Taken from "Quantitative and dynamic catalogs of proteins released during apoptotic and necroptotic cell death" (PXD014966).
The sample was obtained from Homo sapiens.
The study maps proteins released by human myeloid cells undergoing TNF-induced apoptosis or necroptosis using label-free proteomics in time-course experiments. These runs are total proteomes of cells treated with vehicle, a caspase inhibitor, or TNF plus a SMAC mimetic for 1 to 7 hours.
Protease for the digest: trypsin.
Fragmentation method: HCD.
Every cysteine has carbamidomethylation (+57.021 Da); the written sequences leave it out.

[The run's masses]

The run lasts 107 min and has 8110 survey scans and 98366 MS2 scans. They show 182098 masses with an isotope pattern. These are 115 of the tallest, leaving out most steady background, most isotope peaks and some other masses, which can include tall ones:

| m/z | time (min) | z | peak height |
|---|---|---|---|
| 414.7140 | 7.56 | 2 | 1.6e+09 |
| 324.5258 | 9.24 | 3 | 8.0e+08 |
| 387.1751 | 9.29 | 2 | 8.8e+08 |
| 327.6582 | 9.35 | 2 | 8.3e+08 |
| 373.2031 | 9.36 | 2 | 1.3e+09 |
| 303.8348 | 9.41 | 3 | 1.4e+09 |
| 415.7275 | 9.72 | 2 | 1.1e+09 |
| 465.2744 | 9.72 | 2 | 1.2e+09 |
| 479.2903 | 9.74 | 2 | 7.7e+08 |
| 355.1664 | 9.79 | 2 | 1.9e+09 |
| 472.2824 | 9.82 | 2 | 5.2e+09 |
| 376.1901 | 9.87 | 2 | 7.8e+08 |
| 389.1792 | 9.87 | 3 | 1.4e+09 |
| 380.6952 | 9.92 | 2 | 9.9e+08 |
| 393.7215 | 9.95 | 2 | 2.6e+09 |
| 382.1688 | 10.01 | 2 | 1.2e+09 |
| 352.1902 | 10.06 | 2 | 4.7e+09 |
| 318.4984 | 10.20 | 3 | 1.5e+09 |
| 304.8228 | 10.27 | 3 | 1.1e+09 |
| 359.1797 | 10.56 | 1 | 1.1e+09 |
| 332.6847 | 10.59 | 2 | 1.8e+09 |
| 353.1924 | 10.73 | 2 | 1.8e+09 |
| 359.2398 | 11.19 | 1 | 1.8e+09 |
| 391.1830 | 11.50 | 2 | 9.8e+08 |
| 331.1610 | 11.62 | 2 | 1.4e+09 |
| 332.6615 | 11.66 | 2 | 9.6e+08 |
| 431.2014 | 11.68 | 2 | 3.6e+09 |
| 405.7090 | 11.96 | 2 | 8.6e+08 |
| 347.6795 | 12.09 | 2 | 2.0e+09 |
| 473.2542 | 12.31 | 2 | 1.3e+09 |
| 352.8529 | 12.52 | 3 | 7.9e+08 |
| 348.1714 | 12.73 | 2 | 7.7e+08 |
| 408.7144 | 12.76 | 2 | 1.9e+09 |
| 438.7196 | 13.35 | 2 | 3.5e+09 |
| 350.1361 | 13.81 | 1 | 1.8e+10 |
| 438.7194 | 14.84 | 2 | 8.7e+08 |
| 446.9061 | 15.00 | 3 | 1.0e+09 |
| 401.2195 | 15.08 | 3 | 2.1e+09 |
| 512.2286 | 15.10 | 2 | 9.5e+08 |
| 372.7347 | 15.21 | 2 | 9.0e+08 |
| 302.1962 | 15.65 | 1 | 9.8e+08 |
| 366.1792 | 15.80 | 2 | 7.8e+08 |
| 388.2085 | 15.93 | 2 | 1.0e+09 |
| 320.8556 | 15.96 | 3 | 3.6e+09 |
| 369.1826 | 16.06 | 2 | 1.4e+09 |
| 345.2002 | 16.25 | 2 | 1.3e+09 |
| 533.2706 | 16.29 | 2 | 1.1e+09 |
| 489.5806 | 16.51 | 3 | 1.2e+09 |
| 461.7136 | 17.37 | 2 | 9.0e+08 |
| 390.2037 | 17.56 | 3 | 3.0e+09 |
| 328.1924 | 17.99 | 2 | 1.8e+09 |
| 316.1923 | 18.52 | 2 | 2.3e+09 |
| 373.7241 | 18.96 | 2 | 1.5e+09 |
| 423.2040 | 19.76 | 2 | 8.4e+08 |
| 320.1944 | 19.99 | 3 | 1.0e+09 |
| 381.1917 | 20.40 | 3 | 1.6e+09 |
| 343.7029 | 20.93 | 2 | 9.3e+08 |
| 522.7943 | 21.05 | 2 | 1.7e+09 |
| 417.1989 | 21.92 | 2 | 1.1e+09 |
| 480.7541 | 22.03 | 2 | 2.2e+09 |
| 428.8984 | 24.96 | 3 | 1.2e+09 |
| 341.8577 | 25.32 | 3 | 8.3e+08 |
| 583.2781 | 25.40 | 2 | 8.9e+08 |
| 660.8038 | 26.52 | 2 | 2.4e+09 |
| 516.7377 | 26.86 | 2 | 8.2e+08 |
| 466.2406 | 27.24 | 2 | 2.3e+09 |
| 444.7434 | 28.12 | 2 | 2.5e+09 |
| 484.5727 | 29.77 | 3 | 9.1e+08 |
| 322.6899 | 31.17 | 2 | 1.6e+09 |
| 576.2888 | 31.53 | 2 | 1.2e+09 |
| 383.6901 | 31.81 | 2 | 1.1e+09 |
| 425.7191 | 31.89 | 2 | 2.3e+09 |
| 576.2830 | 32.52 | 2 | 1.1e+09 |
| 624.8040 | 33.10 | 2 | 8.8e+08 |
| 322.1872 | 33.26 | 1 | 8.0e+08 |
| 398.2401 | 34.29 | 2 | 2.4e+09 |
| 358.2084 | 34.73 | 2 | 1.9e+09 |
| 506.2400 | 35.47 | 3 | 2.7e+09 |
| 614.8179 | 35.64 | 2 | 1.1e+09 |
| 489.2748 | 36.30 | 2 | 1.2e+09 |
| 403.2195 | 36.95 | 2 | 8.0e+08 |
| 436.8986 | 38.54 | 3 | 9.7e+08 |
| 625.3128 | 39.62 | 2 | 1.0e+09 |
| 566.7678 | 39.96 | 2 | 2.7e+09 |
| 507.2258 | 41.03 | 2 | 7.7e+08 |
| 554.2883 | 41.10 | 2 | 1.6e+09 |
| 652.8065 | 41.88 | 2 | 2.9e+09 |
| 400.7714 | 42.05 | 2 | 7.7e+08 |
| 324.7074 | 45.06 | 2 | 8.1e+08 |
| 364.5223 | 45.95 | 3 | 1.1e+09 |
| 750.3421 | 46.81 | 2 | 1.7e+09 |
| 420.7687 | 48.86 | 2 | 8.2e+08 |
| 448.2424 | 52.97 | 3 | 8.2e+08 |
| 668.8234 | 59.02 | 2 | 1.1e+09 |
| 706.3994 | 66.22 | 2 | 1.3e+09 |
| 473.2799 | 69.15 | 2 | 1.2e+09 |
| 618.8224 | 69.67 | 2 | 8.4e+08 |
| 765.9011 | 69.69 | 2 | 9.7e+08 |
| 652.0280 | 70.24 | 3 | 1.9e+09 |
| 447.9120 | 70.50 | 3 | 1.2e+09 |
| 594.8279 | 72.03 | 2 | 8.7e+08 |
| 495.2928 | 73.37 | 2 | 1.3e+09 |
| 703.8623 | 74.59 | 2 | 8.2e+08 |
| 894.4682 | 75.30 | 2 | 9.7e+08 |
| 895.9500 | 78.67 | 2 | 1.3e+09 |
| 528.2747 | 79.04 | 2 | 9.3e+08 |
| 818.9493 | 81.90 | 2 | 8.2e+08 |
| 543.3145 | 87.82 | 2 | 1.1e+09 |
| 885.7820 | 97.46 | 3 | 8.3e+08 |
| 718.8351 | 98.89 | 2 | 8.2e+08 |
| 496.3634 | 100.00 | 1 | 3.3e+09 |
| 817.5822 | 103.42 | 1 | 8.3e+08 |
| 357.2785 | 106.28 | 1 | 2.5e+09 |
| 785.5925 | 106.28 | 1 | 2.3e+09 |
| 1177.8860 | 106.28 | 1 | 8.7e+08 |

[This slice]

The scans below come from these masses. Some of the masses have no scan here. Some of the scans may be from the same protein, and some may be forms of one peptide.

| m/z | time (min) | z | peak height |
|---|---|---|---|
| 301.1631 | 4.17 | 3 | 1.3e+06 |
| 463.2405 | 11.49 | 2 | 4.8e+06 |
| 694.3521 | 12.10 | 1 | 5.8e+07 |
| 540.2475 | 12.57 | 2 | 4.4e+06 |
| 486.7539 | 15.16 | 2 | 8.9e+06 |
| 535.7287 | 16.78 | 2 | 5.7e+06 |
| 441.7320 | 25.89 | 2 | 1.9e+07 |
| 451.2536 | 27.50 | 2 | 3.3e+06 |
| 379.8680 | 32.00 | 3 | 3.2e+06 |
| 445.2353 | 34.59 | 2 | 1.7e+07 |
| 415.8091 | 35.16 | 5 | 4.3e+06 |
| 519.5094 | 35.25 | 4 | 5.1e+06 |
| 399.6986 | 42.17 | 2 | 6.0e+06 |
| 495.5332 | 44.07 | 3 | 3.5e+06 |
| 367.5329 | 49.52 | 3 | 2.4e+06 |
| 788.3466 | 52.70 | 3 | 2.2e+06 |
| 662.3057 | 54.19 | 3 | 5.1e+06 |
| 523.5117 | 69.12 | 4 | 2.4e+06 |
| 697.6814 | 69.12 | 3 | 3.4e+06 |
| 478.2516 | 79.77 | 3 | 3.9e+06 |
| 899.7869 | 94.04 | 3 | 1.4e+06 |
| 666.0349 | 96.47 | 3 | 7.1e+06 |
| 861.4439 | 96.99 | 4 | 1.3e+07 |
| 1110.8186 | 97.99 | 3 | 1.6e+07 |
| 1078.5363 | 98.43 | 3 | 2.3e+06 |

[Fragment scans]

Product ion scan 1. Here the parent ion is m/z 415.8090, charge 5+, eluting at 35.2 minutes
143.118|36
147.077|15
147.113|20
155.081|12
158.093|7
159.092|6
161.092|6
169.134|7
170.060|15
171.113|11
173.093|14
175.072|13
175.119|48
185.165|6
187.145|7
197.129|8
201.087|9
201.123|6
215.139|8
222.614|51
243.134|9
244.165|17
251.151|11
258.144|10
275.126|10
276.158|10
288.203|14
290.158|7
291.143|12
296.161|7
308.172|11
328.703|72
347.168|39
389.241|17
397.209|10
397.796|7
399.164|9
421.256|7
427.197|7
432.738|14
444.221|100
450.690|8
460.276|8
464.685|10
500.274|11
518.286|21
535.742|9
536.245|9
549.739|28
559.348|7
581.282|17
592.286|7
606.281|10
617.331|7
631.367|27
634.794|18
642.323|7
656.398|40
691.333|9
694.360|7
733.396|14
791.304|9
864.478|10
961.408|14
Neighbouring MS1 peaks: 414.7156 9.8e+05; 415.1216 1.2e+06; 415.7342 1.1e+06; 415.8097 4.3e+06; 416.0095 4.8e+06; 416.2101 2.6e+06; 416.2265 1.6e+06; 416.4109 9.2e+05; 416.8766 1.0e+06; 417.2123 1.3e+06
Explained peaks:
* 175.119 = y1 +R
* 347.168 = y3 +GD
* 444.221 = y4 +P
* 222.614 = y4 2+
* 581.282 = y5 +H
* 291.143 = y5 2+
* 694.360 = y6 +L
* 864.478 = y8 +GL
* 432.738 = y8 2+
* 171.113 = b2 +GL
* 308.172 = b3 +H
* 961.408 = b9
* 549.739 = b10 2+ +H
* 606.281 = b11 2+ +I
* 634.794 = b12 2+ +G
* 691.333 = b13 2+ +L
* 158.093 = y1-NH3
* 427.197 = y4-NH3
* 290.158 = b3-H2O
* 143.118 = a2
* 155.081 = int. PG
* 251.151 = int. LH
* 275.126 = int. HH
* 421.256 = int. HIGL
Rank 1: GLHHEDGSQHIGLLHPGDR
Conf.: almost certain, 99%
Protein: tRNA-splicing endonuclease subunit Sen2 (TSEN2, Q8NCE0)

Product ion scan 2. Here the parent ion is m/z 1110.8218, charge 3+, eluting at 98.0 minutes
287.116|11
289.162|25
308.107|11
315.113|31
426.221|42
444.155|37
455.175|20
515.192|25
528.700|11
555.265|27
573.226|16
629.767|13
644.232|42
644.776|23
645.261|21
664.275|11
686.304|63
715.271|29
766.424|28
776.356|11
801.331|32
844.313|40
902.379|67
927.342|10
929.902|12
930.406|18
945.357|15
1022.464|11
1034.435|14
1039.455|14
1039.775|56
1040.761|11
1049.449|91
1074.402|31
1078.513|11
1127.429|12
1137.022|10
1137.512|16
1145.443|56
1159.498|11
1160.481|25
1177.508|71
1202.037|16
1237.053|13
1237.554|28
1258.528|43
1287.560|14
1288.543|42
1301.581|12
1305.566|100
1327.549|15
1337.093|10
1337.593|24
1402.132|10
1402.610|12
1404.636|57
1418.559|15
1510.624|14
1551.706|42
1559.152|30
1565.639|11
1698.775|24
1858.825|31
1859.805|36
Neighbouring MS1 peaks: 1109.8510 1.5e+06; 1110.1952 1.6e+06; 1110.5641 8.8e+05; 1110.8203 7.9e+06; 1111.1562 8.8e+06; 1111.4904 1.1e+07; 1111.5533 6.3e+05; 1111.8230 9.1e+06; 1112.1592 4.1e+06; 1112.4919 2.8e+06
Explained peaks:
* 289.162 = y2 +NR
* 426.221 = y3 +H
* 555.265 = y4 +E
* 686.304 = y5 +M
* 801.331 = y6 +D
* 902.379 = y7 +T
* 1049.449 = y8 +F
* 1177.508 = y9 +Q
* 1305.566 = y10 +Q
* 1404.636 = y11 +V
* 1551.706 = y12 +F
* 776.356 = y12 2+
* 1698.775 = y13 +F
* 1858.825 = y14 +C
* 929.902 = y14 2+
* 1137.022 = y18 2+
* 1237.053 = y20 2+ +AE
* 1301.581 = y21 2+ +E
* 1337.093 = y22 2+ +A
* 1159.498 = b11
* 1288.543 = b12 +E
* 1160.481 = y9-NH3
* 1287.560 = y10-H2O
* 644.776 = y10-NH3 2+
* 308.107 = int. CF
* 315.113 = int. PGC
* 444.155 = int. PGCE
* 455.175 = int. CFF
* 515.192 = int. PGCEA
* 644.232 = int. PGCEAE
* 930.406 = y14 2+ iso1
* 1237.554 = y20 2+ iso1
* 1337.593 = y22 2+ iso1
Rank 1: LTPGCEAEAETEAICFFVQQFTDMEHNR
Conf.: almost certain, 99%
Protein: Fatty acid synthase (FASN, P49327)

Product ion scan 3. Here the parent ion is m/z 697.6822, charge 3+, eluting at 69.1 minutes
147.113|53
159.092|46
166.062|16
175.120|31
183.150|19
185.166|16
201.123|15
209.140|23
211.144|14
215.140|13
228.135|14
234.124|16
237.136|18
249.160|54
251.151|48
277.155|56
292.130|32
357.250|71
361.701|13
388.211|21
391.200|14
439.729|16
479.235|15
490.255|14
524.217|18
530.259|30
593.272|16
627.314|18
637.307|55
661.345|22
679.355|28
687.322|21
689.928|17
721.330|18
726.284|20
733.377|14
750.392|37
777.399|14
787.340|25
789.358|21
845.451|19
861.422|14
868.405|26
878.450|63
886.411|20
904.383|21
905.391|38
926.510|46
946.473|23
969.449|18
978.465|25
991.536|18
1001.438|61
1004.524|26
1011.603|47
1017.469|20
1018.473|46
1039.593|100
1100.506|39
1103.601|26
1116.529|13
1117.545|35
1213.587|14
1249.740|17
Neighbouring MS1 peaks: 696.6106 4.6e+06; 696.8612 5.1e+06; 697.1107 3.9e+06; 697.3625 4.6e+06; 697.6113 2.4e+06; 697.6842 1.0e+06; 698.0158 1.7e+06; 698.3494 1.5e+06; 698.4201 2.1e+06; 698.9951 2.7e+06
Explained peaks:
* 147.113 = y1 +K
* 490.255 = y4 +DVE
* 627.314 = y5 +H
* 787.340 = y6 +C
* 886.411 = y7 +V
* 1001.438 = y8 +D
* 1100.506 = y9 +V
* 1213.587 = y10 +I
* 524.217 = b5
* 637.307 = b6 +I
* 750.392 = b7 +L
* 878.450 = b8 +Q
* 439.729 = b8 2+
* 991.536 = b9 +I
* 868.405 = y7-H2O
* 861.422 = b8-NH3
* 479.235 = int. NHNI
Rank 1: SANHNILQIVDVCHDVEK
Conf.: almost certain, 99%
Protein: Probable ATP-dependent RNA helicase DDX5 (DDX5, P17844)

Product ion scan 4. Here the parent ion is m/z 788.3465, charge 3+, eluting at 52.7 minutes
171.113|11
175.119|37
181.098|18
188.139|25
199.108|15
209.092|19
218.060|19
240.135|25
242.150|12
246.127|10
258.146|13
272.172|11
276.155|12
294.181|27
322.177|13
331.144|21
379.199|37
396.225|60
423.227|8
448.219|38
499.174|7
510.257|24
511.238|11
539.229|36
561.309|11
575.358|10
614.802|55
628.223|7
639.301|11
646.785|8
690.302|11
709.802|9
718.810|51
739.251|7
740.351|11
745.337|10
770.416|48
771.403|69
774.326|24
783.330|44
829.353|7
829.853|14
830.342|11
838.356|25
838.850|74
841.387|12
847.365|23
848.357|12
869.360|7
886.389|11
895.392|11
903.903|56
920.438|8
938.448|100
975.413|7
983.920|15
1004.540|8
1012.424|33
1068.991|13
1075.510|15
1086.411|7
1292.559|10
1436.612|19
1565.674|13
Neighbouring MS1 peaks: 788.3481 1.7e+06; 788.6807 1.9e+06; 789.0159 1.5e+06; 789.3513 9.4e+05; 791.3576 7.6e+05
Explained peaks:
* 276.155 = y2 +EK
* 423.227 = y3 +F
* 510.257 = y4 +S
* 639.301 = y5 +E
* 740.351 = y6 +T
* 841.387 = y7 +T
* 938.448 = y8 +P
* 1075.510 = y9 +H
* 1292.559 = y11 +GC
* 646.785 = y11 2+
* 690.302 = y12 2+ +S
* 1436.612 = y13 +G
* 718.810 = y13 2+
* 1565.674 = y14 +E
* 783.330 = y14 2+
* 847.365 = y15 2+ +Q
* 903.903 = y16 2+ +L
* 983.920 = y17 2+ +C
* 1012.424 = y18 2+ +G
* 745.337 = y20 3+ +PL
* 258.146 = y2-H2O
* 920.438 = y8-H2O
* 709.802 = y13-H2O 2+
* 774.326 = y14-H2O 2+
* 838.356 = y15-H2O 2+
* 838.850 = y15-NH3 2+
* 895.392 = y16-NH3 2+
* 975.413 = y17-NH3 2+
* 209.092 = b2-H2O
* 322.177 = b3-H2O
* 379.199 = b4-H2O
* 539.229 = b5-H2O
* 199.108 = a2
* 171.113 = int. LG
* 218.060 = int. GC
* 242.150 = int. LQ
* 331.144 = int. LGC
Rank 1: EPLGCLQEGSGCHPTTESFEK
Conf.: almost certain, 99%
Protein: tRNA-splicing endonuclease subunit Sen2 (TSEN2, Q8NCE0)

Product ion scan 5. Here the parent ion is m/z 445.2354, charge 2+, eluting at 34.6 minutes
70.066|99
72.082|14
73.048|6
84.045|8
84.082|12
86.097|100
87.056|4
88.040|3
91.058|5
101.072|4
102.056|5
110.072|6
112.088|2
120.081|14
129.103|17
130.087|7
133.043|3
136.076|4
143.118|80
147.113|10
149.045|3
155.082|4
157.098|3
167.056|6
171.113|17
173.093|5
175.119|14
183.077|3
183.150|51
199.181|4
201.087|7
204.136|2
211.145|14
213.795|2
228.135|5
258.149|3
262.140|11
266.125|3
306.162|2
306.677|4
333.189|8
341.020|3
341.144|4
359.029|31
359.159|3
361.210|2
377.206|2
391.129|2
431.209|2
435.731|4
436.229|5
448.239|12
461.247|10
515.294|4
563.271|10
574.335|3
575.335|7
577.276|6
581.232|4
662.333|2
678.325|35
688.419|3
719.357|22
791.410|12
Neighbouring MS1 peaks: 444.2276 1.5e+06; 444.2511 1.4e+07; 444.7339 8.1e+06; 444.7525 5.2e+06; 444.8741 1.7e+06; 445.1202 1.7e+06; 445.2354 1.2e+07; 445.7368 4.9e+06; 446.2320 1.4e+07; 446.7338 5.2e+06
Explained peaks:
* 147.113 = y1 +K
* 262.140 = y2 +D
* 361.210 = y3 +V
* 448.239 = y4 +S
* 563.271 = y5 +D
* 662.333 = y6 +V
* 719.357 = y7 +G
* 171.113 = b2 +GL
* 228.135 = b3 +G
* 129.103 = y1-H2O
* 130.087 = y1-NH3
* 431.209 = y4-NH3
* 143.118 = a2
* 436.229 = p-H2O 2+
* 359.159 = int. GVDS
* 72.082 = V immonium
* 84.082 = K-NH3 immonium
* 86.097 = L/I immonium
* 88.040 = D immonium
Rank 1: GLGVDSVDK
Conf.: almost certain, 99%
Protein: Cytoplasmic 60S subunit biogenesis factor ZNF622 (ZNF622, Q969S3)

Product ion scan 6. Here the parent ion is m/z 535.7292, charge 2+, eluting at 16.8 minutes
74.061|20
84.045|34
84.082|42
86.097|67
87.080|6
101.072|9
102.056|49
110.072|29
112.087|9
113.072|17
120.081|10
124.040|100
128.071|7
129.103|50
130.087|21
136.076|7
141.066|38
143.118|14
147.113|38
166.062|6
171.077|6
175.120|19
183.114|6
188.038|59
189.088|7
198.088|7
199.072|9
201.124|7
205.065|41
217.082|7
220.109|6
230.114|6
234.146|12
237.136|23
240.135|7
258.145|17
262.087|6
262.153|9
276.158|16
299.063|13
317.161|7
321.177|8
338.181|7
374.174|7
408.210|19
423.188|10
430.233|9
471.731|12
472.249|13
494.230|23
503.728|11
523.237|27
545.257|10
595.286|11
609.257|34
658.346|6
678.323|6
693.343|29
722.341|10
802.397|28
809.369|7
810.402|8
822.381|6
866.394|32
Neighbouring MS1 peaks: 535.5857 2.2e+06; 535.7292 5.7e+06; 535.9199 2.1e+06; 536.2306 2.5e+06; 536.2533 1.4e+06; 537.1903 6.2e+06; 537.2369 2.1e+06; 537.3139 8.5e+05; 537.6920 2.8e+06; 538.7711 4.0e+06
Explained peaks:
* 147.113 = y1 +K
* 276.158 = y2 +E
* 423.188 = y3 +M[Oxidation]
* 494.230 = y4 +A
* 609.257 = y5 +D
* 722.341 = y6 +L
* 809.369 = y7 +S
* 866.394 = y8 +G
* 205.065 = b2 +GM[Oxidation]
* 262.087 = b3 +G
* 129.103 = y1-H2O
* 130.087 = y1-NH3
* 258.145 = y2-H2O
* 430.233 = y4-CH4SO
* 545.257 = y5-CH4SO
* 658.346 = y6-CH4SO
* 802.397 = y8-CH4SO
* 141.066 = b2-CH4SO
* 198.088 = b3-CH4SO
* 503.728 = p-CH4SO 2+
* 84.045 = E-H2O immonium
* 84.082 = K-NH3 immonium
* 86.097 = L/I immonium
* 102.056 = E immonium
Rank 1: GM[Oxidation]GSLDAM[Oxidation]EK
Conf.: almost certain, 99%
Protein: Inosine-5'-monophosphate dehydrogenase 1 (IMPDH1, P20839)

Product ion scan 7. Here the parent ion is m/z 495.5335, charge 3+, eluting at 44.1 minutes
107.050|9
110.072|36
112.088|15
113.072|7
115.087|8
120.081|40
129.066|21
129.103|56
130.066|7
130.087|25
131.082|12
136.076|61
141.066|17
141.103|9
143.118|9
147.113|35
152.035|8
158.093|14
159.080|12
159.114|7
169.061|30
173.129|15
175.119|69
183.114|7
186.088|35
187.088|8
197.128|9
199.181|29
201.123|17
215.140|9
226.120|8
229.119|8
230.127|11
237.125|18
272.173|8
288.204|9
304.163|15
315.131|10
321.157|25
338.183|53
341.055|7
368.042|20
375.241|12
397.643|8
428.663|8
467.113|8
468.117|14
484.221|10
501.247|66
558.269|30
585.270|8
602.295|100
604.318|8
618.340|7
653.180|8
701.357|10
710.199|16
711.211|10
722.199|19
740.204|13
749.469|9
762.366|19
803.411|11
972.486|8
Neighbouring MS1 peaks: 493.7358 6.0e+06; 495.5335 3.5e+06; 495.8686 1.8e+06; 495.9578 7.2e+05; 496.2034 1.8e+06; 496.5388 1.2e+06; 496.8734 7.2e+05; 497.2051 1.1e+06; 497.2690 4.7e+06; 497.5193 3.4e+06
Explained peaks:
* 175.119 = y1 +R
* 338.183 = y2 +Y
* 501.247 = y3 +Y
* 602.295 = y4 +T
* 701.357 = y5 +V
* 186.088 = b2 +GQ
* 368.042 = b3 +E[Cation:Fe]
* 467.113 = b4 +V
* 321.157 = y2-NH3
* 484.221 = y3-NH3
* 585.270 = y4-NH3
* 169.061 = b2-NH3
* 158.093 = a2
* 173.129 = int. VT-CO
* 183.114 = int. VT-H2O
* 201.123 = int. VT
* 229.119 = int. VE
* 112.088 = R-NH3 immonium
* 136.076 = Y immonium
Rank 1: GQEVETSVTYYR + an iron(III) ion in place of three protons (+52.911 Da) (site open)
Conf.: highly likely, 90%
Protein: Cytochrome b5 type B (CYB5B, O43169)

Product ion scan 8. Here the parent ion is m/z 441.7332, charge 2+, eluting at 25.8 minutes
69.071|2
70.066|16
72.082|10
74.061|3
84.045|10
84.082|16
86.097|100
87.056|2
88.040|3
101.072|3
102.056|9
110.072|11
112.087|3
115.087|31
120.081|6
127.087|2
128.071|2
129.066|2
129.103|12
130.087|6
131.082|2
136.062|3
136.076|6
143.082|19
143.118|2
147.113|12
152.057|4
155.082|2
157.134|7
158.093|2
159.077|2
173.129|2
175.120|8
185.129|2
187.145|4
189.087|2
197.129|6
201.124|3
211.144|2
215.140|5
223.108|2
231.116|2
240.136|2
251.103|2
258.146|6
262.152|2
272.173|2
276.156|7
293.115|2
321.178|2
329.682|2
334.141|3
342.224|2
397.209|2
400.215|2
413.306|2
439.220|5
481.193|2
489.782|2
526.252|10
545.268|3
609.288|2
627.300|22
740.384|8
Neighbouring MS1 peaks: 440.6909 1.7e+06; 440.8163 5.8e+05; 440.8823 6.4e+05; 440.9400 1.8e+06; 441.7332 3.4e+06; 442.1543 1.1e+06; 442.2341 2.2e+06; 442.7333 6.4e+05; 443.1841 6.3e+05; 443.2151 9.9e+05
Explained peaks:
* 147.113 = y1 +K
* 276.156 = y2 +E
* 439.220 = y3 +Y
* 526.252 = y4 +S
* 627.300 = y5 +T
* 740.384 = y6 +I
* 143.082 = b2 +AA
* 129.103 = y1-H2O
* 130.087 = y1-NH3
* 258.146 = y2-H2O
* 609.288 = y5-H2O
* 397.209 = y7-H2O 2+
* 115.087 = a2
* 157.134 = int. AI-CO
* 185.129 = int. AI
* 187.145 = int. IT-CO
* 189.087 = int. TS
* 197.129 = int. IT-H2O
* 215.140 = int. IT
* 223.108 = int. SY-CO
* 251.103 = int. SY
* 293.115 = int. YE
* 481.193 = int. TSYE
* 74.061 = T immonium
* 84.045 = E-H2O immonium
* 84.082 = K-NH3 immonium
* 86.097 = L/I immonium
* 102.056 = E immonium
* 136.076 = Y immonium
Rank 1: AAITSYEK
Conf.: almost certain, 99%
Protein: High affinity immunoglobulin epsilon receptor subunit gamma (FCER1G, P30273)

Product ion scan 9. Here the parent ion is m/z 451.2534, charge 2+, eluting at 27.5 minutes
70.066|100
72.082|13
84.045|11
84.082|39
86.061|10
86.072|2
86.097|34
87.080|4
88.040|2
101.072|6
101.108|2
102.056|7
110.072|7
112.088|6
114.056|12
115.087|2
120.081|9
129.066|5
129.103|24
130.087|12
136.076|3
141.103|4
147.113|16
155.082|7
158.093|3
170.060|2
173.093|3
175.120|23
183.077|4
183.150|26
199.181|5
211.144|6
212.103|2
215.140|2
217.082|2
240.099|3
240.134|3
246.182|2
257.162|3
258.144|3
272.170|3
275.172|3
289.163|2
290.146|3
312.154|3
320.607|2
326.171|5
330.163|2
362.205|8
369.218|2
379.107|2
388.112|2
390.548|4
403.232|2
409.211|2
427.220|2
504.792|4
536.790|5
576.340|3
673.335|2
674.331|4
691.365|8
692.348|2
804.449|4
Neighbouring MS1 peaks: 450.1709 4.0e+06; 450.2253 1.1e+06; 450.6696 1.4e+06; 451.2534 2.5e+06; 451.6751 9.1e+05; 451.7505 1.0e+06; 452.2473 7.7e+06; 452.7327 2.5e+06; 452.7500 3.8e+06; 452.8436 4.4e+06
Explained peaks:
* 147.113 = y1 +K
* 275.172 = y2 +Q
* 362.205 = y3 +S
* 576.340 = y5 +TI
* 691.365 = y6 +D
* 804.449 = y7 +L
* 211.144 = b2 +PL
* 326.171 = b3 +D
* 427.220 = b4 +T
* 129.103 = y1-H2O
* 130.087 = y1-NH3
* 257.162 = y2-H2O
* 258.144 = y2-NH3
* 674.331 = y6-NH3
* 409.211 = b4-H2O
* 183.150 = a2
* 215.140 = int. TI
* 217.082 = int. DT
* 70.066 = P immonium
* 84.045 = Q-NH3 immonium
* 84.082 = K-NH3 immonium
* 86.097 = L/I immonium
* 88.040 = D immonium
* 101.072 = Q immonium
* 101.108 = K immonium
Rank 1: PLDTISQK
Conf.: almost certain, 99%
Protein: Brefeldin A-inhibited guanine nucleotide-exchange protein 1 (ARFGEF1, Q9Y6D6)

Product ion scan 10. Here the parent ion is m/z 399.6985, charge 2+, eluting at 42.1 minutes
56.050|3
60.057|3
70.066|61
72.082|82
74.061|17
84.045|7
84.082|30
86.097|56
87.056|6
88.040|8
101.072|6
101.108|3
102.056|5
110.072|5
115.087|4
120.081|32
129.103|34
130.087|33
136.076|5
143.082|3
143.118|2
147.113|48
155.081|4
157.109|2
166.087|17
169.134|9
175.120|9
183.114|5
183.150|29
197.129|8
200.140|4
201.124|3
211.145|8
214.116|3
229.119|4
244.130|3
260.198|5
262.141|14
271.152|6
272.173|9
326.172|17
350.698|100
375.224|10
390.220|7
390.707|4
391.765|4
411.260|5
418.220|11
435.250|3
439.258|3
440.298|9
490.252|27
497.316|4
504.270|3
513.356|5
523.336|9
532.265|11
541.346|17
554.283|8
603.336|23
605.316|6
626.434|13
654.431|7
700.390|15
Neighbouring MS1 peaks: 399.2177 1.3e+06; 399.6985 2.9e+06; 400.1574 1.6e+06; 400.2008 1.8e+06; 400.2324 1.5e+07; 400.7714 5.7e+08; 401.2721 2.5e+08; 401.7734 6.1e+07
Explained peaks:
* 166.087 = y1 +F
* 271.152 = b3 +RGG
* 418.220 = b4 +F
* 532.265 = b5 +N
* 504.270 = a5
* 74.061 = T immonium
* 87.056 = N immonium
* 120.081 = F immonium
Rank 1: RGGFNTF
Conf.: less likely, 35%
Protein: Probable ATP-dependent RNA helicase DDX5 (DDX5, P17844), if the peptide is right

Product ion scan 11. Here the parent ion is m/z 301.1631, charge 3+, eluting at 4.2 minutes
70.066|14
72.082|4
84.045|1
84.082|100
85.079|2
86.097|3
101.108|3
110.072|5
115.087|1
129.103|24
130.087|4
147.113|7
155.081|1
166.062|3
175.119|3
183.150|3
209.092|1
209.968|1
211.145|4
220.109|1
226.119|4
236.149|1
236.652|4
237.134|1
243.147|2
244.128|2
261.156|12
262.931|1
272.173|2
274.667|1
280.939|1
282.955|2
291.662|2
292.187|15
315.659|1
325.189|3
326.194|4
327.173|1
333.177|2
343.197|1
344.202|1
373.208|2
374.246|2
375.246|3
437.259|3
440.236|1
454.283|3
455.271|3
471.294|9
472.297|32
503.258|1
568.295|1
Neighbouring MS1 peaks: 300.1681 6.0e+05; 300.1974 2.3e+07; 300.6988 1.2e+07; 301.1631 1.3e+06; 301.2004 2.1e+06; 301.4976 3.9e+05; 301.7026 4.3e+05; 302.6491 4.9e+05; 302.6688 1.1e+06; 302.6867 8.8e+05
Explained peaks:
* 175.119 = y1 +R
* 440.236 = y3 +QH
* 568.295 = y4 +Q
* 333.177 = y5 2+ +P
* 237.134 = b2 +VH
* 70.066 = P immonium
* 72.082 = V immonium
* 84.045 = Q-NH3 immonium
* 110.072 = H immonium
Rank 1: VHPQQHR
Conf.: highly likely, 90%
Protein: Isoform 4 of E3 ubiquitin-protein ligase NEDD4 (NEDD4, P46934-4)

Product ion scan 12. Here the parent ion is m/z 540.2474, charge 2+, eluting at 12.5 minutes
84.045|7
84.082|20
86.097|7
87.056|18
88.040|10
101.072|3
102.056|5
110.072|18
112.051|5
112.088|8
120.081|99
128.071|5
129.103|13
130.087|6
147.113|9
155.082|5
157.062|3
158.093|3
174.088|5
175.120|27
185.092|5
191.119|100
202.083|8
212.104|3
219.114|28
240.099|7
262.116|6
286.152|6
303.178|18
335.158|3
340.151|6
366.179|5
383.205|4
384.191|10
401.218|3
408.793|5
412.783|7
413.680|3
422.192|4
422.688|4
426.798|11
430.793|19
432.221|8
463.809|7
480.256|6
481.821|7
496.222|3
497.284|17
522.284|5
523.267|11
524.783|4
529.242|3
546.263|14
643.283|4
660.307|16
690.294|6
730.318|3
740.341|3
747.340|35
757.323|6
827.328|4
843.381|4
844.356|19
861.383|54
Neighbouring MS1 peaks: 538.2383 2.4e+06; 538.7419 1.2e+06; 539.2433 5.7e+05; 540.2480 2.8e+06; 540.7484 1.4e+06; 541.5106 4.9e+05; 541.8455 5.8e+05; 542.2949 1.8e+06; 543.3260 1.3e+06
Explained peaks:
* 175.120 = y1 +R
* 303.178 = y2 +Q
* 432.221 = y3 +E
* 546.263 = y4 +N
* 660.307 = y5 +N
* 747.340 = y6 +S
* 861.383 = y7 +N
* 219.114 = b2 +AF
* 158.093 = y1-NH3
* 286.152 = y2-NH3
* 529.242 = y4-NH3
* 643.283 = y5-NH3
* 730.318 = y6-NH3
* 844.356 = y7-NH3
* 422.192 = y7-H2O 2+
* 496.222 = y8-NH3 2+
* 191.119 = a2
* 174.088 = int. NS-CO
* 202.083 = int. NS
* 84.045 = E-H2O immonium
* 87.056 = N immonium
* 101.072 = Q immonium
* 102.056 = E immonium
* 112.088 = R-NH3 immonium
* 120.081 = F immonium
Rank 1: AFNSNNEQR
Conf.: almost certain, 99%
Protein: Brefeldin A-inhibited guanine nucleotide-exchange protein 1 (ARFGEF1, Q9Y6D6)

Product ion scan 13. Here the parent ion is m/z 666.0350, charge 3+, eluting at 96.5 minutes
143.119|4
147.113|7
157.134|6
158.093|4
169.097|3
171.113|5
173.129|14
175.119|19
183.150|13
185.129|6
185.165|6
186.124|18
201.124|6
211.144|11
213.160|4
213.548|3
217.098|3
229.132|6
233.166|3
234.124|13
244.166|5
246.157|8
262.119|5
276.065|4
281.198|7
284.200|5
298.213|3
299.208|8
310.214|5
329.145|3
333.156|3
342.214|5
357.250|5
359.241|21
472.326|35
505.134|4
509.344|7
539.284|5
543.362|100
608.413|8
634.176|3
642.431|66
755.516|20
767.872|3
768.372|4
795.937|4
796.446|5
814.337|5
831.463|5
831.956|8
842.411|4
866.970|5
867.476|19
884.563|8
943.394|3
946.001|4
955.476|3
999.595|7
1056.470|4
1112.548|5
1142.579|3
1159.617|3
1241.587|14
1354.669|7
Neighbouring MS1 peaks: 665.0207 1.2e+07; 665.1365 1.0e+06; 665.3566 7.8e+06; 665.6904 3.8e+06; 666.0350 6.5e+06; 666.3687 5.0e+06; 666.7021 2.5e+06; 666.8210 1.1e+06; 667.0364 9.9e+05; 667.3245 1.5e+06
Explained peaks:
* 175.119 = y1 +R
* 246.157 = y2 +A
* 359.241 = y3 +I
* 472.326 = y4 +I
* 543.362 = y5 +A
* 642.431 = y6 +V
* 755.516 = y7 +L
* 884.563 = y8 +E
* 999.595 = y9 +D
* 1159.617 = y10 +C
* 186.124 = b2 +GK
* 299.208 = b3 +L
* 509.344 = b5 +PI
* 608.413 = b6 +V
* 1112.548 = b10
* 1241.587 = b11 +E
* 1354.669 = b12 +L
* 158.093 = y1-NH3
* 229.132 = y2-NH3
* 342.214 = y3-NH3
* 169.097 = b2-NH3
* 281.198 = b3-H2O
* 866.970 = b16-H2O 2+
* 143.119 = int. VA-CO
* 157.134 = int. AI-CO
* 171.113 = int. VA
* 183.150 = int. LP-CO
* 185.129 = int. AI
* 185.165 = int. IV-CO
* 211.144 = int. LP
* 213.160 = int. IV
* 276.065 = int. DC
* 284.200 = int. LVA
* 298.213 = int. AII
* 310.214 = int. PIV
* 329.145 = int. VND
* 505.134 = int. NDCD
* 539.284 = int. PIVND
Rank 1: GKLPIVNDCDELVAIIAR
Conf.: almost certain, 99%
Protein: Inosine-5'-monophosphate dehydrogenase 1 (IMPDH1, P20839)

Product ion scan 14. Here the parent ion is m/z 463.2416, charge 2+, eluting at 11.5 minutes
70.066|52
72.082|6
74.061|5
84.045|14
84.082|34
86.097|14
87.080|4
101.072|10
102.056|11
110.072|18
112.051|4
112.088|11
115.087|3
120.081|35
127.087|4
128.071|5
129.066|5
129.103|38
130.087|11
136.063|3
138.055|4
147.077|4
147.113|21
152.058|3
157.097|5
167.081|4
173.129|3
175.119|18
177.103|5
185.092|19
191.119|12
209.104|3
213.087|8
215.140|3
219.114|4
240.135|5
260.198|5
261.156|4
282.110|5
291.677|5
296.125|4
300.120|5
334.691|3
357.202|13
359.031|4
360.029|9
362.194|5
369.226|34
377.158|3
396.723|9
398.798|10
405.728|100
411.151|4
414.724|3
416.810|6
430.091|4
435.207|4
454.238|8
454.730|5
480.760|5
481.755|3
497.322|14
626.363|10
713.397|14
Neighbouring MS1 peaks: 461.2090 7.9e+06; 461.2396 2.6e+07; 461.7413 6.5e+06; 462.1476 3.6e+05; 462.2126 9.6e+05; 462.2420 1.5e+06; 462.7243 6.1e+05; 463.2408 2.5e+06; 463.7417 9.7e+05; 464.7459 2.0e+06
Explained peaks:
* 175.119 = y1 +R
* 369.226 = y3 +PP
* 497.322 = y4 +K
* 626.363 = y5 +E
* 713.397 = y6 +S
* 357.202 = y6 2+
* 405.728 = y7 2+ +P
* 213.087 = b2 +DP
* 300.120 = b3 +S
* 396.723 = y7-H2O 2+
* 282.110 = b3-H2O
* 411.151 = b4-H2O
* 185.092 = a2
* 454.238 = p-H2O 2+
* 454.730 = p-NH3 2+
* 70.066 = P immonium
* 84.045 = E-H2O immonium
* 84.082 = K-NH3 immonium
* 102.056 = E immonium
* 112.088 = R-NH3 immonium
Rank 1: DPSEKPPR
Conf.: almost certain, 99%
Protein: Cytoplasmic 60S subunit biogenesis factor ZNF622 (ZNF622, Q969S3)

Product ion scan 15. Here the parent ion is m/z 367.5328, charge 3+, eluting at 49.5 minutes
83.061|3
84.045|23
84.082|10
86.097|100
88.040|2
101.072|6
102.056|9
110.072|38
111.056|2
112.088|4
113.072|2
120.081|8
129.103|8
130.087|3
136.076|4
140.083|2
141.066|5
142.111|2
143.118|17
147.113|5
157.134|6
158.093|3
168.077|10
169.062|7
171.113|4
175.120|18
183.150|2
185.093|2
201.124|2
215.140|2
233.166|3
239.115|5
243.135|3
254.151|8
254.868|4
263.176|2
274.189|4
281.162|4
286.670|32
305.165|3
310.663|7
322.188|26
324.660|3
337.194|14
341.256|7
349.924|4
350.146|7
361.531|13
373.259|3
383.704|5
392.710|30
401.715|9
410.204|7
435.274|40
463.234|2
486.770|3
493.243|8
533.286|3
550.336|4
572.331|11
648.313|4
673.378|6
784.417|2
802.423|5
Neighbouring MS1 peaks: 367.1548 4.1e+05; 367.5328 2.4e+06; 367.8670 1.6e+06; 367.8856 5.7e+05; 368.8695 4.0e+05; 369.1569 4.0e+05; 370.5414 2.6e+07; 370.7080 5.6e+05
Explained peaks:
* 175.120 = y1 +R
* 322.188 = y2 +F
* 435.274 = y3 +L
* 572.331 = y4 +H
* 286.670 = y4 2+
* 673.378 = y5 +T
* 337.194 = y5 2+
* 802.423 = y6 +E
* 401.715 = y6 2+
* 486.770 = y8 2+ +GI
* 305.165 = y2-NH3
* 784.417 = y6-H2O
* 392.710 = y6-H2O 2+
* 168.077 = b2-H2O
* 169.062 = b2-NH3
* 281.162 = b3-H2O
* 410.204 = b4-H2O
* 648.313 = b6-H2O
* 324.660 = b6-H2O 2+
* 101.072 = a1
* 158.093 = a2
* 361.531 = p-H2O 3+
* 143.118 = int. GI-CO
* 171.113 = int. GI
* 215.140 = int. IE-CO
* 239.115 = int. TH
* 243.135 = int. IE
* 84.045 = E-H2O immonium
* 86.097 = L/I immonium
* 102.056 = E immonium
* 110.072 = H immonium
* 112.088 = R-NH3 immonium
* 120.081 = F immonium
Rank 1: QGIETHLFR
Conf.: almost certain, 99%
Protein: Beta-1-syntrophin (SNTB1, Q13884)

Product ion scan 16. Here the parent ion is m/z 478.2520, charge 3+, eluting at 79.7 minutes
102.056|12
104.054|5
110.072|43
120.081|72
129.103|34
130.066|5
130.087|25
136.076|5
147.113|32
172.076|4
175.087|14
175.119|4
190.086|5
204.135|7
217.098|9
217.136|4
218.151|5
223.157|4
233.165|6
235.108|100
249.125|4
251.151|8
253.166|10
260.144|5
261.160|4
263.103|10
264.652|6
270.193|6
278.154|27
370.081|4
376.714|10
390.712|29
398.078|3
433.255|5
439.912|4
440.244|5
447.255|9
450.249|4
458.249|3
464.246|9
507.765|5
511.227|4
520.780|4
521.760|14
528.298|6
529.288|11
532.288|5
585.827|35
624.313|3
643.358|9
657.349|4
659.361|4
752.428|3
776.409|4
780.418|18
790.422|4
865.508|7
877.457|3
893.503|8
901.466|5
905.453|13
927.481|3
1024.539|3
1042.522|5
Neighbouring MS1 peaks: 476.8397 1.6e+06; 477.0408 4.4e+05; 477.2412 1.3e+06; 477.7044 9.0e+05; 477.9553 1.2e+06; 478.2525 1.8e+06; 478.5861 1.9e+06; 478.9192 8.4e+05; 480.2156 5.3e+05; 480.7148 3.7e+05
Explained peaks:
* 147.113 = y1 +K
* 278.154 = y2 +M
* 528.298 = y4 +HI
* 264.652 = y4 2+
* 901.466 = y7 +PFE
* 529.288 = y8 2+ +R
* 585.827 = y9 2+ +L
* 659.361 = y10 2+ +F
* 439.912 = y10 3+
* 263.103 = b2 +DF
* 532.288 = b4 +LR
* 776.409 = b6 +PF
* 905.453 = b7 +E
* 1042.522 = b8 +H
* 521.760 = b8 2+
* 129.103 = y1-H2O
* 130.087 = y1-NH3
* 260.144 = y2-H2O
* 235.108 = a2
* 877.457 = a7
* 223.157 = int. HI-CO
* 233.165 = int. FL-CO
* 251.151 = int. HI
* 261.160 = int. FL
* 270.193 = int. LR
* 511.227 = int. PFEH
* 624.313 = int. PFEHI
* 102.056 = E immonium
* 104.054 = M immonium
* 110.072 = H immonium
* 120.081 = F immonium
* 440.244 = y10 3+ iso1
Rank 1: DFLRPFEHIMK
Conf.: almost certain, 99%
Protein: Brefeldin A-inhibited guanine nucleotide-exchange protein 1 (ARFGEF1, Q9Y6D6) (or a close relative)

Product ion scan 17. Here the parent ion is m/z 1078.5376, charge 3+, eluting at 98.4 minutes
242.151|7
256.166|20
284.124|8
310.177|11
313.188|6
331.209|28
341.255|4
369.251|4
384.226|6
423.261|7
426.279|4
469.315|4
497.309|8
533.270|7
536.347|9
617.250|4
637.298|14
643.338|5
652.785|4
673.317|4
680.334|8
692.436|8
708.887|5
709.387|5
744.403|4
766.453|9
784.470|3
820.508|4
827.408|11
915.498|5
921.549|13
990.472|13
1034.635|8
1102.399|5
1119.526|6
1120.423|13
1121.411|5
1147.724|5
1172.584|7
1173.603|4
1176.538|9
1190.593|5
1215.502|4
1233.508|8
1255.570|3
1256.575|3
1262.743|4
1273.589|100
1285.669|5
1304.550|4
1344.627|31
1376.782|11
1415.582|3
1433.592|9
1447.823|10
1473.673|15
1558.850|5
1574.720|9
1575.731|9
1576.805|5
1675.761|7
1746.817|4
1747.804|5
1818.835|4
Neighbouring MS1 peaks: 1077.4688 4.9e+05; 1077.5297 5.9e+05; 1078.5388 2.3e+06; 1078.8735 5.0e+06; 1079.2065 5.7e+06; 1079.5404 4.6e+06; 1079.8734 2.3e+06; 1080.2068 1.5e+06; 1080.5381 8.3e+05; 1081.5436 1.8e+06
Explained peaks:
* 331.209 = y3 +GVR
* 533.270 = y5 +SD
* 680.334 = y6 +F
* 827.408 = y7 +F
* 990.472 = y8 +Y
* 1119.526 = y9 +E
* 1176.538 = y10 +G
* 1273.589 = y11 +P
* 637.298 = y11 2+
* 1344.627 = y12 +A
* 1473.673 = y13 +E
* 1574.720 = y14 +T
* 1675.761 = y15 +T
* 1746.817 = y16 +A
* 256.166 = b3 +ALA
* 369.251 = b4 +L
* 426.279 = b5 +G
* 497.309 = b6 +A
* 784.470 = b9 +STV
* 915.498 = b10 +M
* 1190.593 = b13 +MGS
* 1558.850 = b17
* 1255.570 = y11-H2O
* 1256.575 = y11-NH3
* 766.453 = b9-H2O
* 1172.584 = b13-H2O
* 1285.669 = b14-H2O
* 341.255 = a4
* 469.315 = a6
* 242.151 = int. ALG
* 284.124 = int. PGE
* 313.188 = int. ALGA
* 1575.731 = y14 iso1
Rank 1: ALALGASTVMMGSLLAATTEAPGEYFFSDGVR
Conf.: almost certain, 99%
Protein: Inosine-5'-monophosphate dehydrogenase 1 (IMPDH1, P20839)

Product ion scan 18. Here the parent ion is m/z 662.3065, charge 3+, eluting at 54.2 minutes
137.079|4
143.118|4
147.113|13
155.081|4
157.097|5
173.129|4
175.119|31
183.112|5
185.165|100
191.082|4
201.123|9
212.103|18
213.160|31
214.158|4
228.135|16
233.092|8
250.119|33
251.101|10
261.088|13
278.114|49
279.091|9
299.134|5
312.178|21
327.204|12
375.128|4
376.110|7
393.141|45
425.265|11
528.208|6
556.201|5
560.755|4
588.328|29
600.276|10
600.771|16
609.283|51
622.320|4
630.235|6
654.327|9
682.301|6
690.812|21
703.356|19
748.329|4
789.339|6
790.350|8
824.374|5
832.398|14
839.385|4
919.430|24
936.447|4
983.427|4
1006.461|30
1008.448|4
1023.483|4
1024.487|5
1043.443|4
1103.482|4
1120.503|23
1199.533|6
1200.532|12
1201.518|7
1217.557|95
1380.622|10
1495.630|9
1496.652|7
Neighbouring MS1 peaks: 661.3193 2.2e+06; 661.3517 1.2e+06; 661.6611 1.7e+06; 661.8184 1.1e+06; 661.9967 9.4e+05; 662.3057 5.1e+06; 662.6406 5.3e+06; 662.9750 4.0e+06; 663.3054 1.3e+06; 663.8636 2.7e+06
Explained peaks:
* 175.119 = y1 +R
* 312.178 = y2 +H
* 425.265 = y3 +I
* 588.328 = y4 +Y
* 703.356 = y5 +D
* 832.398 = y6 +E
* 919.430 = y7 +S
* 1006.461 = y8 +S
* 1120.503 = y9 +N
* 560.755 = y9 2+
* 1217.557 = y10 +P
* 609.283 = y10 2+
* 1380.622 = y11 +Y
* 690.812 = y11 2+
* 748.329 = y12 2+ +D
* 213.160 = b2 +VI
* 327.204 = b3 +N
* 1103.482 = y9-NH3
* 1200.532 = y10-NH3
* 600.276 = y10-H2O 2+
* 600.771 = y10-NH3 2+
* 682.301 = y11-NH3 2+
* 185.165 = a2
* 212.103 = int. PN
* 228.135 = int. IN
* 250.119 = int. NY-CO
* 278.114 = int. NY
* 299.134 = int. PNS
* 393.141 = int. NYD
* 556.201 = int. NYDY
* 630.235 = int. PNSSED
Rank 1: VINYDYPNSSEDYIHR
Conf.: almost certain, 99%
Protein: Probable ATP-dependent RNA helicase DDX5 (DDX5, P17844)

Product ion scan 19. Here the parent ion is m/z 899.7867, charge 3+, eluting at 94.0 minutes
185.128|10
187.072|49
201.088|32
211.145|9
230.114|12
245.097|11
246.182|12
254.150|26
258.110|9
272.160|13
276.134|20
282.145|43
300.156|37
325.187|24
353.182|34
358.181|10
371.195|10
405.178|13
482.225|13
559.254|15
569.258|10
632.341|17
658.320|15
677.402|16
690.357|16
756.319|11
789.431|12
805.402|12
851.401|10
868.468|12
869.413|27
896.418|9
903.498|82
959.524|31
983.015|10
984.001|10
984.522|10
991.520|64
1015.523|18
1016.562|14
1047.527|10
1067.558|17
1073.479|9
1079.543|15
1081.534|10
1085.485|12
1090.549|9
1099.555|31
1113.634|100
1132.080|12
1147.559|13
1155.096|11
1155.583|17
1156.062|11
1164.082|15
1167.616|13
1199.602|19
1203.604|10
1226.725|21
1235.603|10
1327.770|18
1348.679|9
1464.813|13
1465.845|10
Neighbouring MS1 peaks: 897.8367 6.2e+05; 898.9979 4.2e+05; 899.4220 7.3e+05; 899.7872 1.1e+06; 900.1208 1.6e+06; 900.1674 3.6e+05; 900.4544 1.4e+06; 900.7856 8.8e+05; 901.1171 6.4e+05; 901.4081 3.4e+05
Explained peaks:
* 246.182 = y2 +VK
* 677.402 = y6
* 903.498 = y8 +PE
* 1113.634 = y10 +PL
* 1226.725 = y11 +L
* 1327.770 = y12 +T
* 1464.813 = y13 +H
* 991.520 = y17 2+
* 1099.555 = y19 2+ +SE
* 1164.082 = y20 2+ +E
* 1199.602 = y21 2+ +A
* 187.072 = b2 +EG
* 300.156 = b3 +L
* 371.195 = b4 +A
* 1073.479 = b10
* 959.524 = y17-CH4SO 2+
* 983.015 = y17-NH3 2+
* 1047.527 = y18-NH3 2+
* 1067.558 = y19-CH4SO 2+
* 1090.549 = y19-H2O 2+
* 1132.080 = y20-CH4SO 2+
* 282.145 = b3-H2O
* 353.182 = b4-H2O
* 482.225 = b5-H2O
* 569.258 = b6-H2O
* 272.160 = a3
* 185.128 = int. LA
* 201.088 = int. AE
* 211.145 = int. LP
* 245.097 = int. PM[Oxidation]
* 276.134 = int. FQ
* 358.181 = int. PM[Oxidation]I
* 559.254 = int. PEGFQ
* 658.320 = int. PEGFQV
* 756.319 = int. PM[Oxidation]ICHT
Rank 1: EGLAESEPM[Oxidation]ICHTLPLPEGFQVVK
Conf.: highly likely, 90%
Protein: Transcriptional repressor CTCF (CTCF, P49711)

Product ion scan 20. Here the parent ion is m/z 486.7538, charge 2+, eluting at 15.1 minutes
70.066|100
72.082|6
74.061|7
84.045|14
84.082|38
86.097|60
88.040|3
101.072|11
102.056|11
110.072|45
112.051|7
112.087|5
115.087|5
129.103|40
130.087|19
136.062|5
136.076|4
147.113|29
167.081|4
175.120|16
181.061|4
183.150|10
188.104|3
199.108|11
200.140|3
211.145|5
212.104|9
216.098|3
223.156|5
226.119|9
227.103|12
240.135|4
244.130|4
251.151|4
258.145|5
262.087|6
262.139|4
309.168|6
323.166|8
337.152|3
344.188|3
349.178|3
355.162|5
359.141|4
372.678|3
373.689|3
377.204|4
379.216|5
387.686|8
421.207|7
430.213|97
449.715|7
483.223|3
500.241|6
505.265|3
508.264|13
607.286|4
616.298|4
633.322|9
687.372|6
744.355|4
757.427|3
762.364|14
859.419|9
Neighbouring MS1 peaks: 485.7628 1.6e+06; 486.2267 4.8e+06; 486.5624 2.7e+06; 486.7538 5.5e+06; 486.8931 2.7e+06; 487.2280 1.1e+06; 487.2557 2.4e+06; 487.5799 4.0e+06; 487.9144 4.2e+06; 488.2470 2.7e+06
Explained peaks:
* 147.113 = y1 +K
* 377.204 = y3 +TE
* 505.265 = y4 +Q
* 633.322 = y5 +Q
* 762.364 = y6 +E
* 859.419 = y7 +P
* 430.213 = y7 2+
* 211.145 = b2 +LP
* 129.103 = y1-H2O
* 130.087 = y1-NH3
* 258.145 = y2-H2O
* 244.130 = y4-H2O 2+
* 616.298 = y5-NH3
* 744.355 = y6-H2O
* 372.678 = y6-H2O 2+
* 421.207 = y7-H2O 2+
* 183.150 = a2
* 199.108 = int. PE-CO
* 227.103 = int. PE
* 337.152 = int. PEQ-H2O
* 355.162 = int. PEQ
* 483.223 = int. PEQQ
* 70.066 = P immonium
* 74.061 = T immonium
* 84.045 = E-H2O immonium
* 84.082 = K-NH3 immonium
* 86.097 = L/I immonium
* 101.072 = Q immonium
* 102.056 = E immonium
Rank 1: LPEQQTEK
Conf.: almost certain, 99%
Protein: Brefeldin A-inhibited guanine nucleotide-exchange protein 1 (ARFGEF1, Q9Y6D6)

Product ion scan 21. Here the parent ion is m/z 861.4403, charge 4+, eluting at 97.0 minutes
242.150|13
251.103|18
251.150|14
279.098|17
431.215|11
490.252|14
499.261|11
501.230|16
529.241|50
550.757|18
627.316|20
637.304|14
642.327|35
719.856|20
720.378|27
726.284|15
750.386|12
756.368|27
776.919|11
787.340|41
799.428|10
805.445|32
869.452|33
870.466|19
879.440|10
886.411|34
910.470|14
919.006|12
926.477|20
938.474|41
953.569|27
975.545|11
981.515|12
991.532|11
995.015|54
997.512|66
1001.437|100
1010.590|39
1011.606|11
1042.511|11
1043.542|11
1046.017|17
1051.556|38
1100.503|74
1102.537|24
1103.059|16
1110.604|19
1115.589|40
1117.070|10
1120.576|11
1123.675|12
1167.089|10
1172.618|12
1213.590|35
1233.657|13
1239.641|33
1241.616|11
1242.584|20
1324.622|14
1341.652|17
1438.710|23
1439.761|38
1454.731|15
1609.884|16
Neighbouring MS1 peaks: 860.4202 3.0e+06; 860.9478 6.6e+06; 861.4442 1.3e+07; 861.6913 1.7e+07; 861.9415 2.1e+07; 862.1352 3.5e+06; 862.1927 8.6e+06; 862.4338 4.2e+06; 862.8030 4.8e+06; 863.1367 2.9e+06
Relative to scan 3, the neutral mass is about 1351.71 Da heavier. The peaks in common include that scan's y4, y5, y6, y7, y8, y9 and y10. Shifted by that mass, divided by the ion's charge: scan 3's b8 2+ to 1115.589 (b20 2+ here).
Explained peaks:
* 490.252 = y4
* 627.316 = y5 +H
* 787.340 = y6 +C
* 886.411 = y7 +V
* 1001.437 = y8 +D
* 1100.503 = y9 +V
* 550.757 = y9 2+
* 1213.590 = y10 +I
* 1341.652 = y11 +Q
* 1454.731 = y12 +L
* 1046.017 = y18 2+
* 1167.089 = y20 2+ +EL
* 279.098 = b2 +DY
* 529.241 = b4 +IH
* 642.327 = b5 +I
* 756.368 = b6 +N
* 869.452 = b7 +I
* 926.477 = b8 +G
* 997.512 = b9 +A
* 499.261 = b9 2+
* 1110.604 = b10 +L
* 1239.641 = b11 +E
* 1439.761 = b13 +LS
* 720.378 = b13 2+
* 938.474 = b17 2+
* 995.015 = b18 2+ +I
* 1051.556 = b19 2+ +L
* 1115.589 = b20 2+ +Q
* 1324.622 = y11-NH3
* 251.103 = a2
* 242.150 = int. LQ
* 251.150 = int. IH
Rank 1: DYIHINIGALELSANHNILQIVDVCHDVEK
Conf.: almost certain, 99%
Protein: Probable ATP-dependent RNA helicase DDX5 (DDX5, P17844)

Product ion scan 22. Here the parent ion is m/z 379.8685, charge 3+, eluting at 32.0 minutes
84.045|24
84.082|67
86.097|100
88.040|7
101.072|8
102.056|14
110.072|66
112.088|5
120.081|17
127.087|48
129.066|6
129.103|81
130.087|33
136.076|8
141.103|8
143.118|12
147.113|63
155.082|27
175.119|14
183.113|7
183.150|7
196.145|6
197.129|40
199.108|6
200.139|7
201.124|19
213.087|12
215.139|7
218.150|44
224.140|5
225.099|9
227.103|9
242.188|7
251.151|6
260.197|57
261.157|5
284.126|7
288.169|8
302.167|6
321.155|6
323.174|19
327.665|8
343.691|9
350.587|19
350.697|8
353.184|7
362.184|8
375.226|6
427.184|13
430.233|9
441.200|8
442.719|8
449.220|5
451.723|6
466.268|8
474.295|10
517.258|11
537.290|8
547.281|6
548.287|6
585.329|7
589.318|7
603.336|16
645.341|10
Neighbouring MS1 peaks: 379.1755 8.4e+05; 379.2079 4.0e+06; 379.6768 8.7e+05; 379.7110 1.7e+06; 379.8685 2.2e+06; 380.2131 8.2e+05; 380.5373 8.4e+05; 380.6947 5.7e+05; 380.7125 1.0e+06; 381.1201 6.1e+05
Explained peaks:
* 147.113 = y1 +K
* 218.150 = y2 +A
* 430.233 = y4 +PD
* 517.258 = y5 +S
* 327.665 = y6 2+ +H
* 129.103 = y1-H2O
* 130.087 = y1-NH3
* 200.139 = y2-H2O
* 201.124 = y2-NH3
* 224.140 = b2-H2O
* 353.184 = b3-H2O
* 466.268 = b4-H2O
* 302.167 = b5-H2O 2+
* 451.723 = b8-H2O 2+
* 101.072 = a1
* 284.126 = int. PDA
* 84.045 = E-H2O immonium
* 84.082 = K-NH3 immonium
* 86.097 = L/I immonium
* 88.040 = D immonium
* 102.056 = E immonium
* 110.072 = H immonium
Rank 1: QLEIHSPDAK
Conf.: almost certain, 99%
Protein: Beta-1-syntrophin (SNTB1, Q13884)

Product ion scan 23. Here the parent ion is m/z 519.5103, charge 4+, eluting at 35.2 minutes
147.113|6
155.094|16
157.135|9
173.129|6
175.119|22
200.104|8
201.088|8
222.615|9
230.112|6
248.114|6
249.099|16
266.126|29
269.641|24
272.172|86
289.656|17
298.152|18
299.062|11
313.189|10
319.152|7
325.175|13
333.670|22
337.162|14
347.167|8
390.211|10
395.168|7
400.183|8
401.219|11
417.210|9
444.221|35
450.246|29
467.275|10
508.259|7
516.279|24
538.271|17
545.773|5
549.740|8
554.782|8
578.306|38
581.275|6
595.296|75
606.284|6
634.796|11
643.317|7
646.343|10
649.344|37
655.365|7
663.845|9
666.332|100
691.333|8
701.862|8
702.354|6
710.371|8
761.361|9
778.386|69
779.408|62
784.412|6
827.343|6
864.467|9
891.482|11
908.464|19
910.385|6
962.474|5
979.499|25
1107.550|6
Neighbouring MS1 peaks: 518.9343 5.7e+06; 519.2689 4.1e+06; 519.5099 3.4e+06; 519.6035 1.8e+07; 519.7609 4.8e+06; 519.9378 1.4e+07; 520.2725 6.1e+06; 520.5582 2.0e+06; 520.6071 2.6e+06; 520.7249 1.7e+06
Same neutral mass as scan 1, at another charge and at about the same time. Shared peaks include scan 1's b12 2+, b13 2+, y1, y3, y4, y4 2+, y5 and y8.
Explained peaks:
* 175.119 = y1 +R
* 347.167 = y3 +GD
* 444.221 = y4 +P
* 222.615 = y4 2+
* 581.275 = y5 +H
* 864.467 = y8 +GLL
* 549.740 = b10 2+
* 606.284 = b11 2+ +I
* 634.796 = b12 2+ +G
* 691.333 = b13 2+ +L
Rank 1: GLHHEDGSQHIGLLHPGDR
Conf.: highly likely, 90%
Protein: tRNA-splicing endonuclease subunit Sen2 (TSEN2, Q8NCE0)

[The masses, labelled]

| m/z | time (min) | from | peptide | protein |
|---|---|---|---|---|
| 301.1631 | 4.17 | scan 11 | VHPQQHR | NEDD4 |
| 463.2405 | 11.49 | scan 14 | DPSEKPPR | ZNF622 |
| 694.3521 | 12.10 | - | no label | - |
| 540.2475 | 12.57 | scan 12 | AFNSNNEQR | ARFGEF1 |
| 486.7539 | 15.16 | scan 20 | LPEQQTEK | ARFGEF1 |
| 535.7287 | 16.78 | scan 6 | GM[Oxidation]GSLDAM[Oxidation]EK | IMPDH1 |
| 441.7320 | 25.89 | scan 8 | AAITSYEK | FCER1G |
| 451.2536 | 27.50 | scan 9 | PLDTISQK | ARFGEF1 |
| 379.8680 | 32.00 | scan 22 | QLEIHSPDAK | SNTB1 |
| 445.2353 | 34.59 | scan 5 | GLGVDSVDK | ZNF622 |
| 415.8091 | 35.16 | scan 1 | GLHHEDGSQHIGLLHPGDR | TSEN2 |
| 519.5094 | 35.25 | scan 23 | GLHHEDGSQHIGLLHPGDR | TSEN2 |
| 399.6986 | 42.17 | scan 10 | RGGFNTF (only a guess) | DDX5, if the peptide is right |
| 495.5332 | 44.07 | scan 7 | GQEVETSVTYYR plus an iron(III) ion in place of three protons (+52.911 Da), site not determined | CYB5B |
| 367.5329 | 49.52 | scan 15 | QGIETHLFR | SNTB1 |
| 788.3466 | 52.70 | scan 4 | EPLGCLQEGSGCHPTTESFEK | TSEN2 |
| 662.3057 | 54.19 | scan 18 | VINYDYPNSSEDYIHR | DDX5 |
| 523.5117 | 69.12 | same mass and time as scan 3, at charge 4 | SANHNILQIVDVCHDVEK | DDX5 |
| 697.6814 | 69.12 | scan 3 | SANHNILQIVDVCHDVEK | DDX5 |
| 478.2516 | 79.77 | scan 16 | DFLRPFEHIMK | ARFGEF1 (or a close relative) |
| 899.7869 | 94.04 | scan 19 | EGLAESEPM[Oxidation]ICHTLPLPEGFQVVK | CTCF |
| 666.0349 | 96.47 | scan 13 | GKLPIVNDCDELVAIIAR | IMPDH1 |
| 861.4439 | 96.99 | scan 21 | DYIHINIGALELSANHNILQIVDVCHDVEK | DDX5 |
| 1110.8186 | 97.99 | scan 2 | LTPGCEAEAETEAICFFVQQFTDMEHNR | FASN |
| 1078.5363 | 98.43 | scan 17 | ALALGASTVMMGSLLAATTEAPGEYFFSDGVR | IMPDH1 |

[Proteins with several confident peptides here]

- Scans 1, 4 and 23: 2 peptides of tRNA-splicing endonuclease subunit Sen2 (TSEN2, Q8NCE0). These scans cover residues 188-208 and 233-251 of its 465 residues.
- Scans 3, 18 and 21: 3 peptides of Probable ATP-dependent RNA helicase DDX5 (DDX5, P17844). These scans cover residues 296-325 and 413-428 of its 614 residues. Scan 10 may belong here too.
- Scans 5 and 14: 2 peptides of Cytoplasmic 60S subunit biogenesis factor ZNF622 (ZNF622, Q969S3). These scans cover residues 117-125 and 172-179 of its 477 residues.
- Scans 6, 13 and 17: 3 peptides of Inosine-5'-monophosphate dehydrogenase 1 (IMPDH1, P20839). These scans cover residues 207-224, 376-407 and 413-422 of its 514 residues.
- Scans 9, 12, 16 and 20: 4 peptides of Brefeldin A-inhibited guanine nucleotide-exchange protein 1 (ARFGEF1, Q9Y6D6). These scans cover residues 1235-1245, 1440-1447, 1561-1568 and 1695-1703 of its 1849 residues. 1 of the peptides could also come from a close relative.
- Scans 15 and 22: 2 peptides of Beta-1-syntrophin (SNTB1, Q13884). These scans cover residues 264-273 and 406-414 of its 538 residues.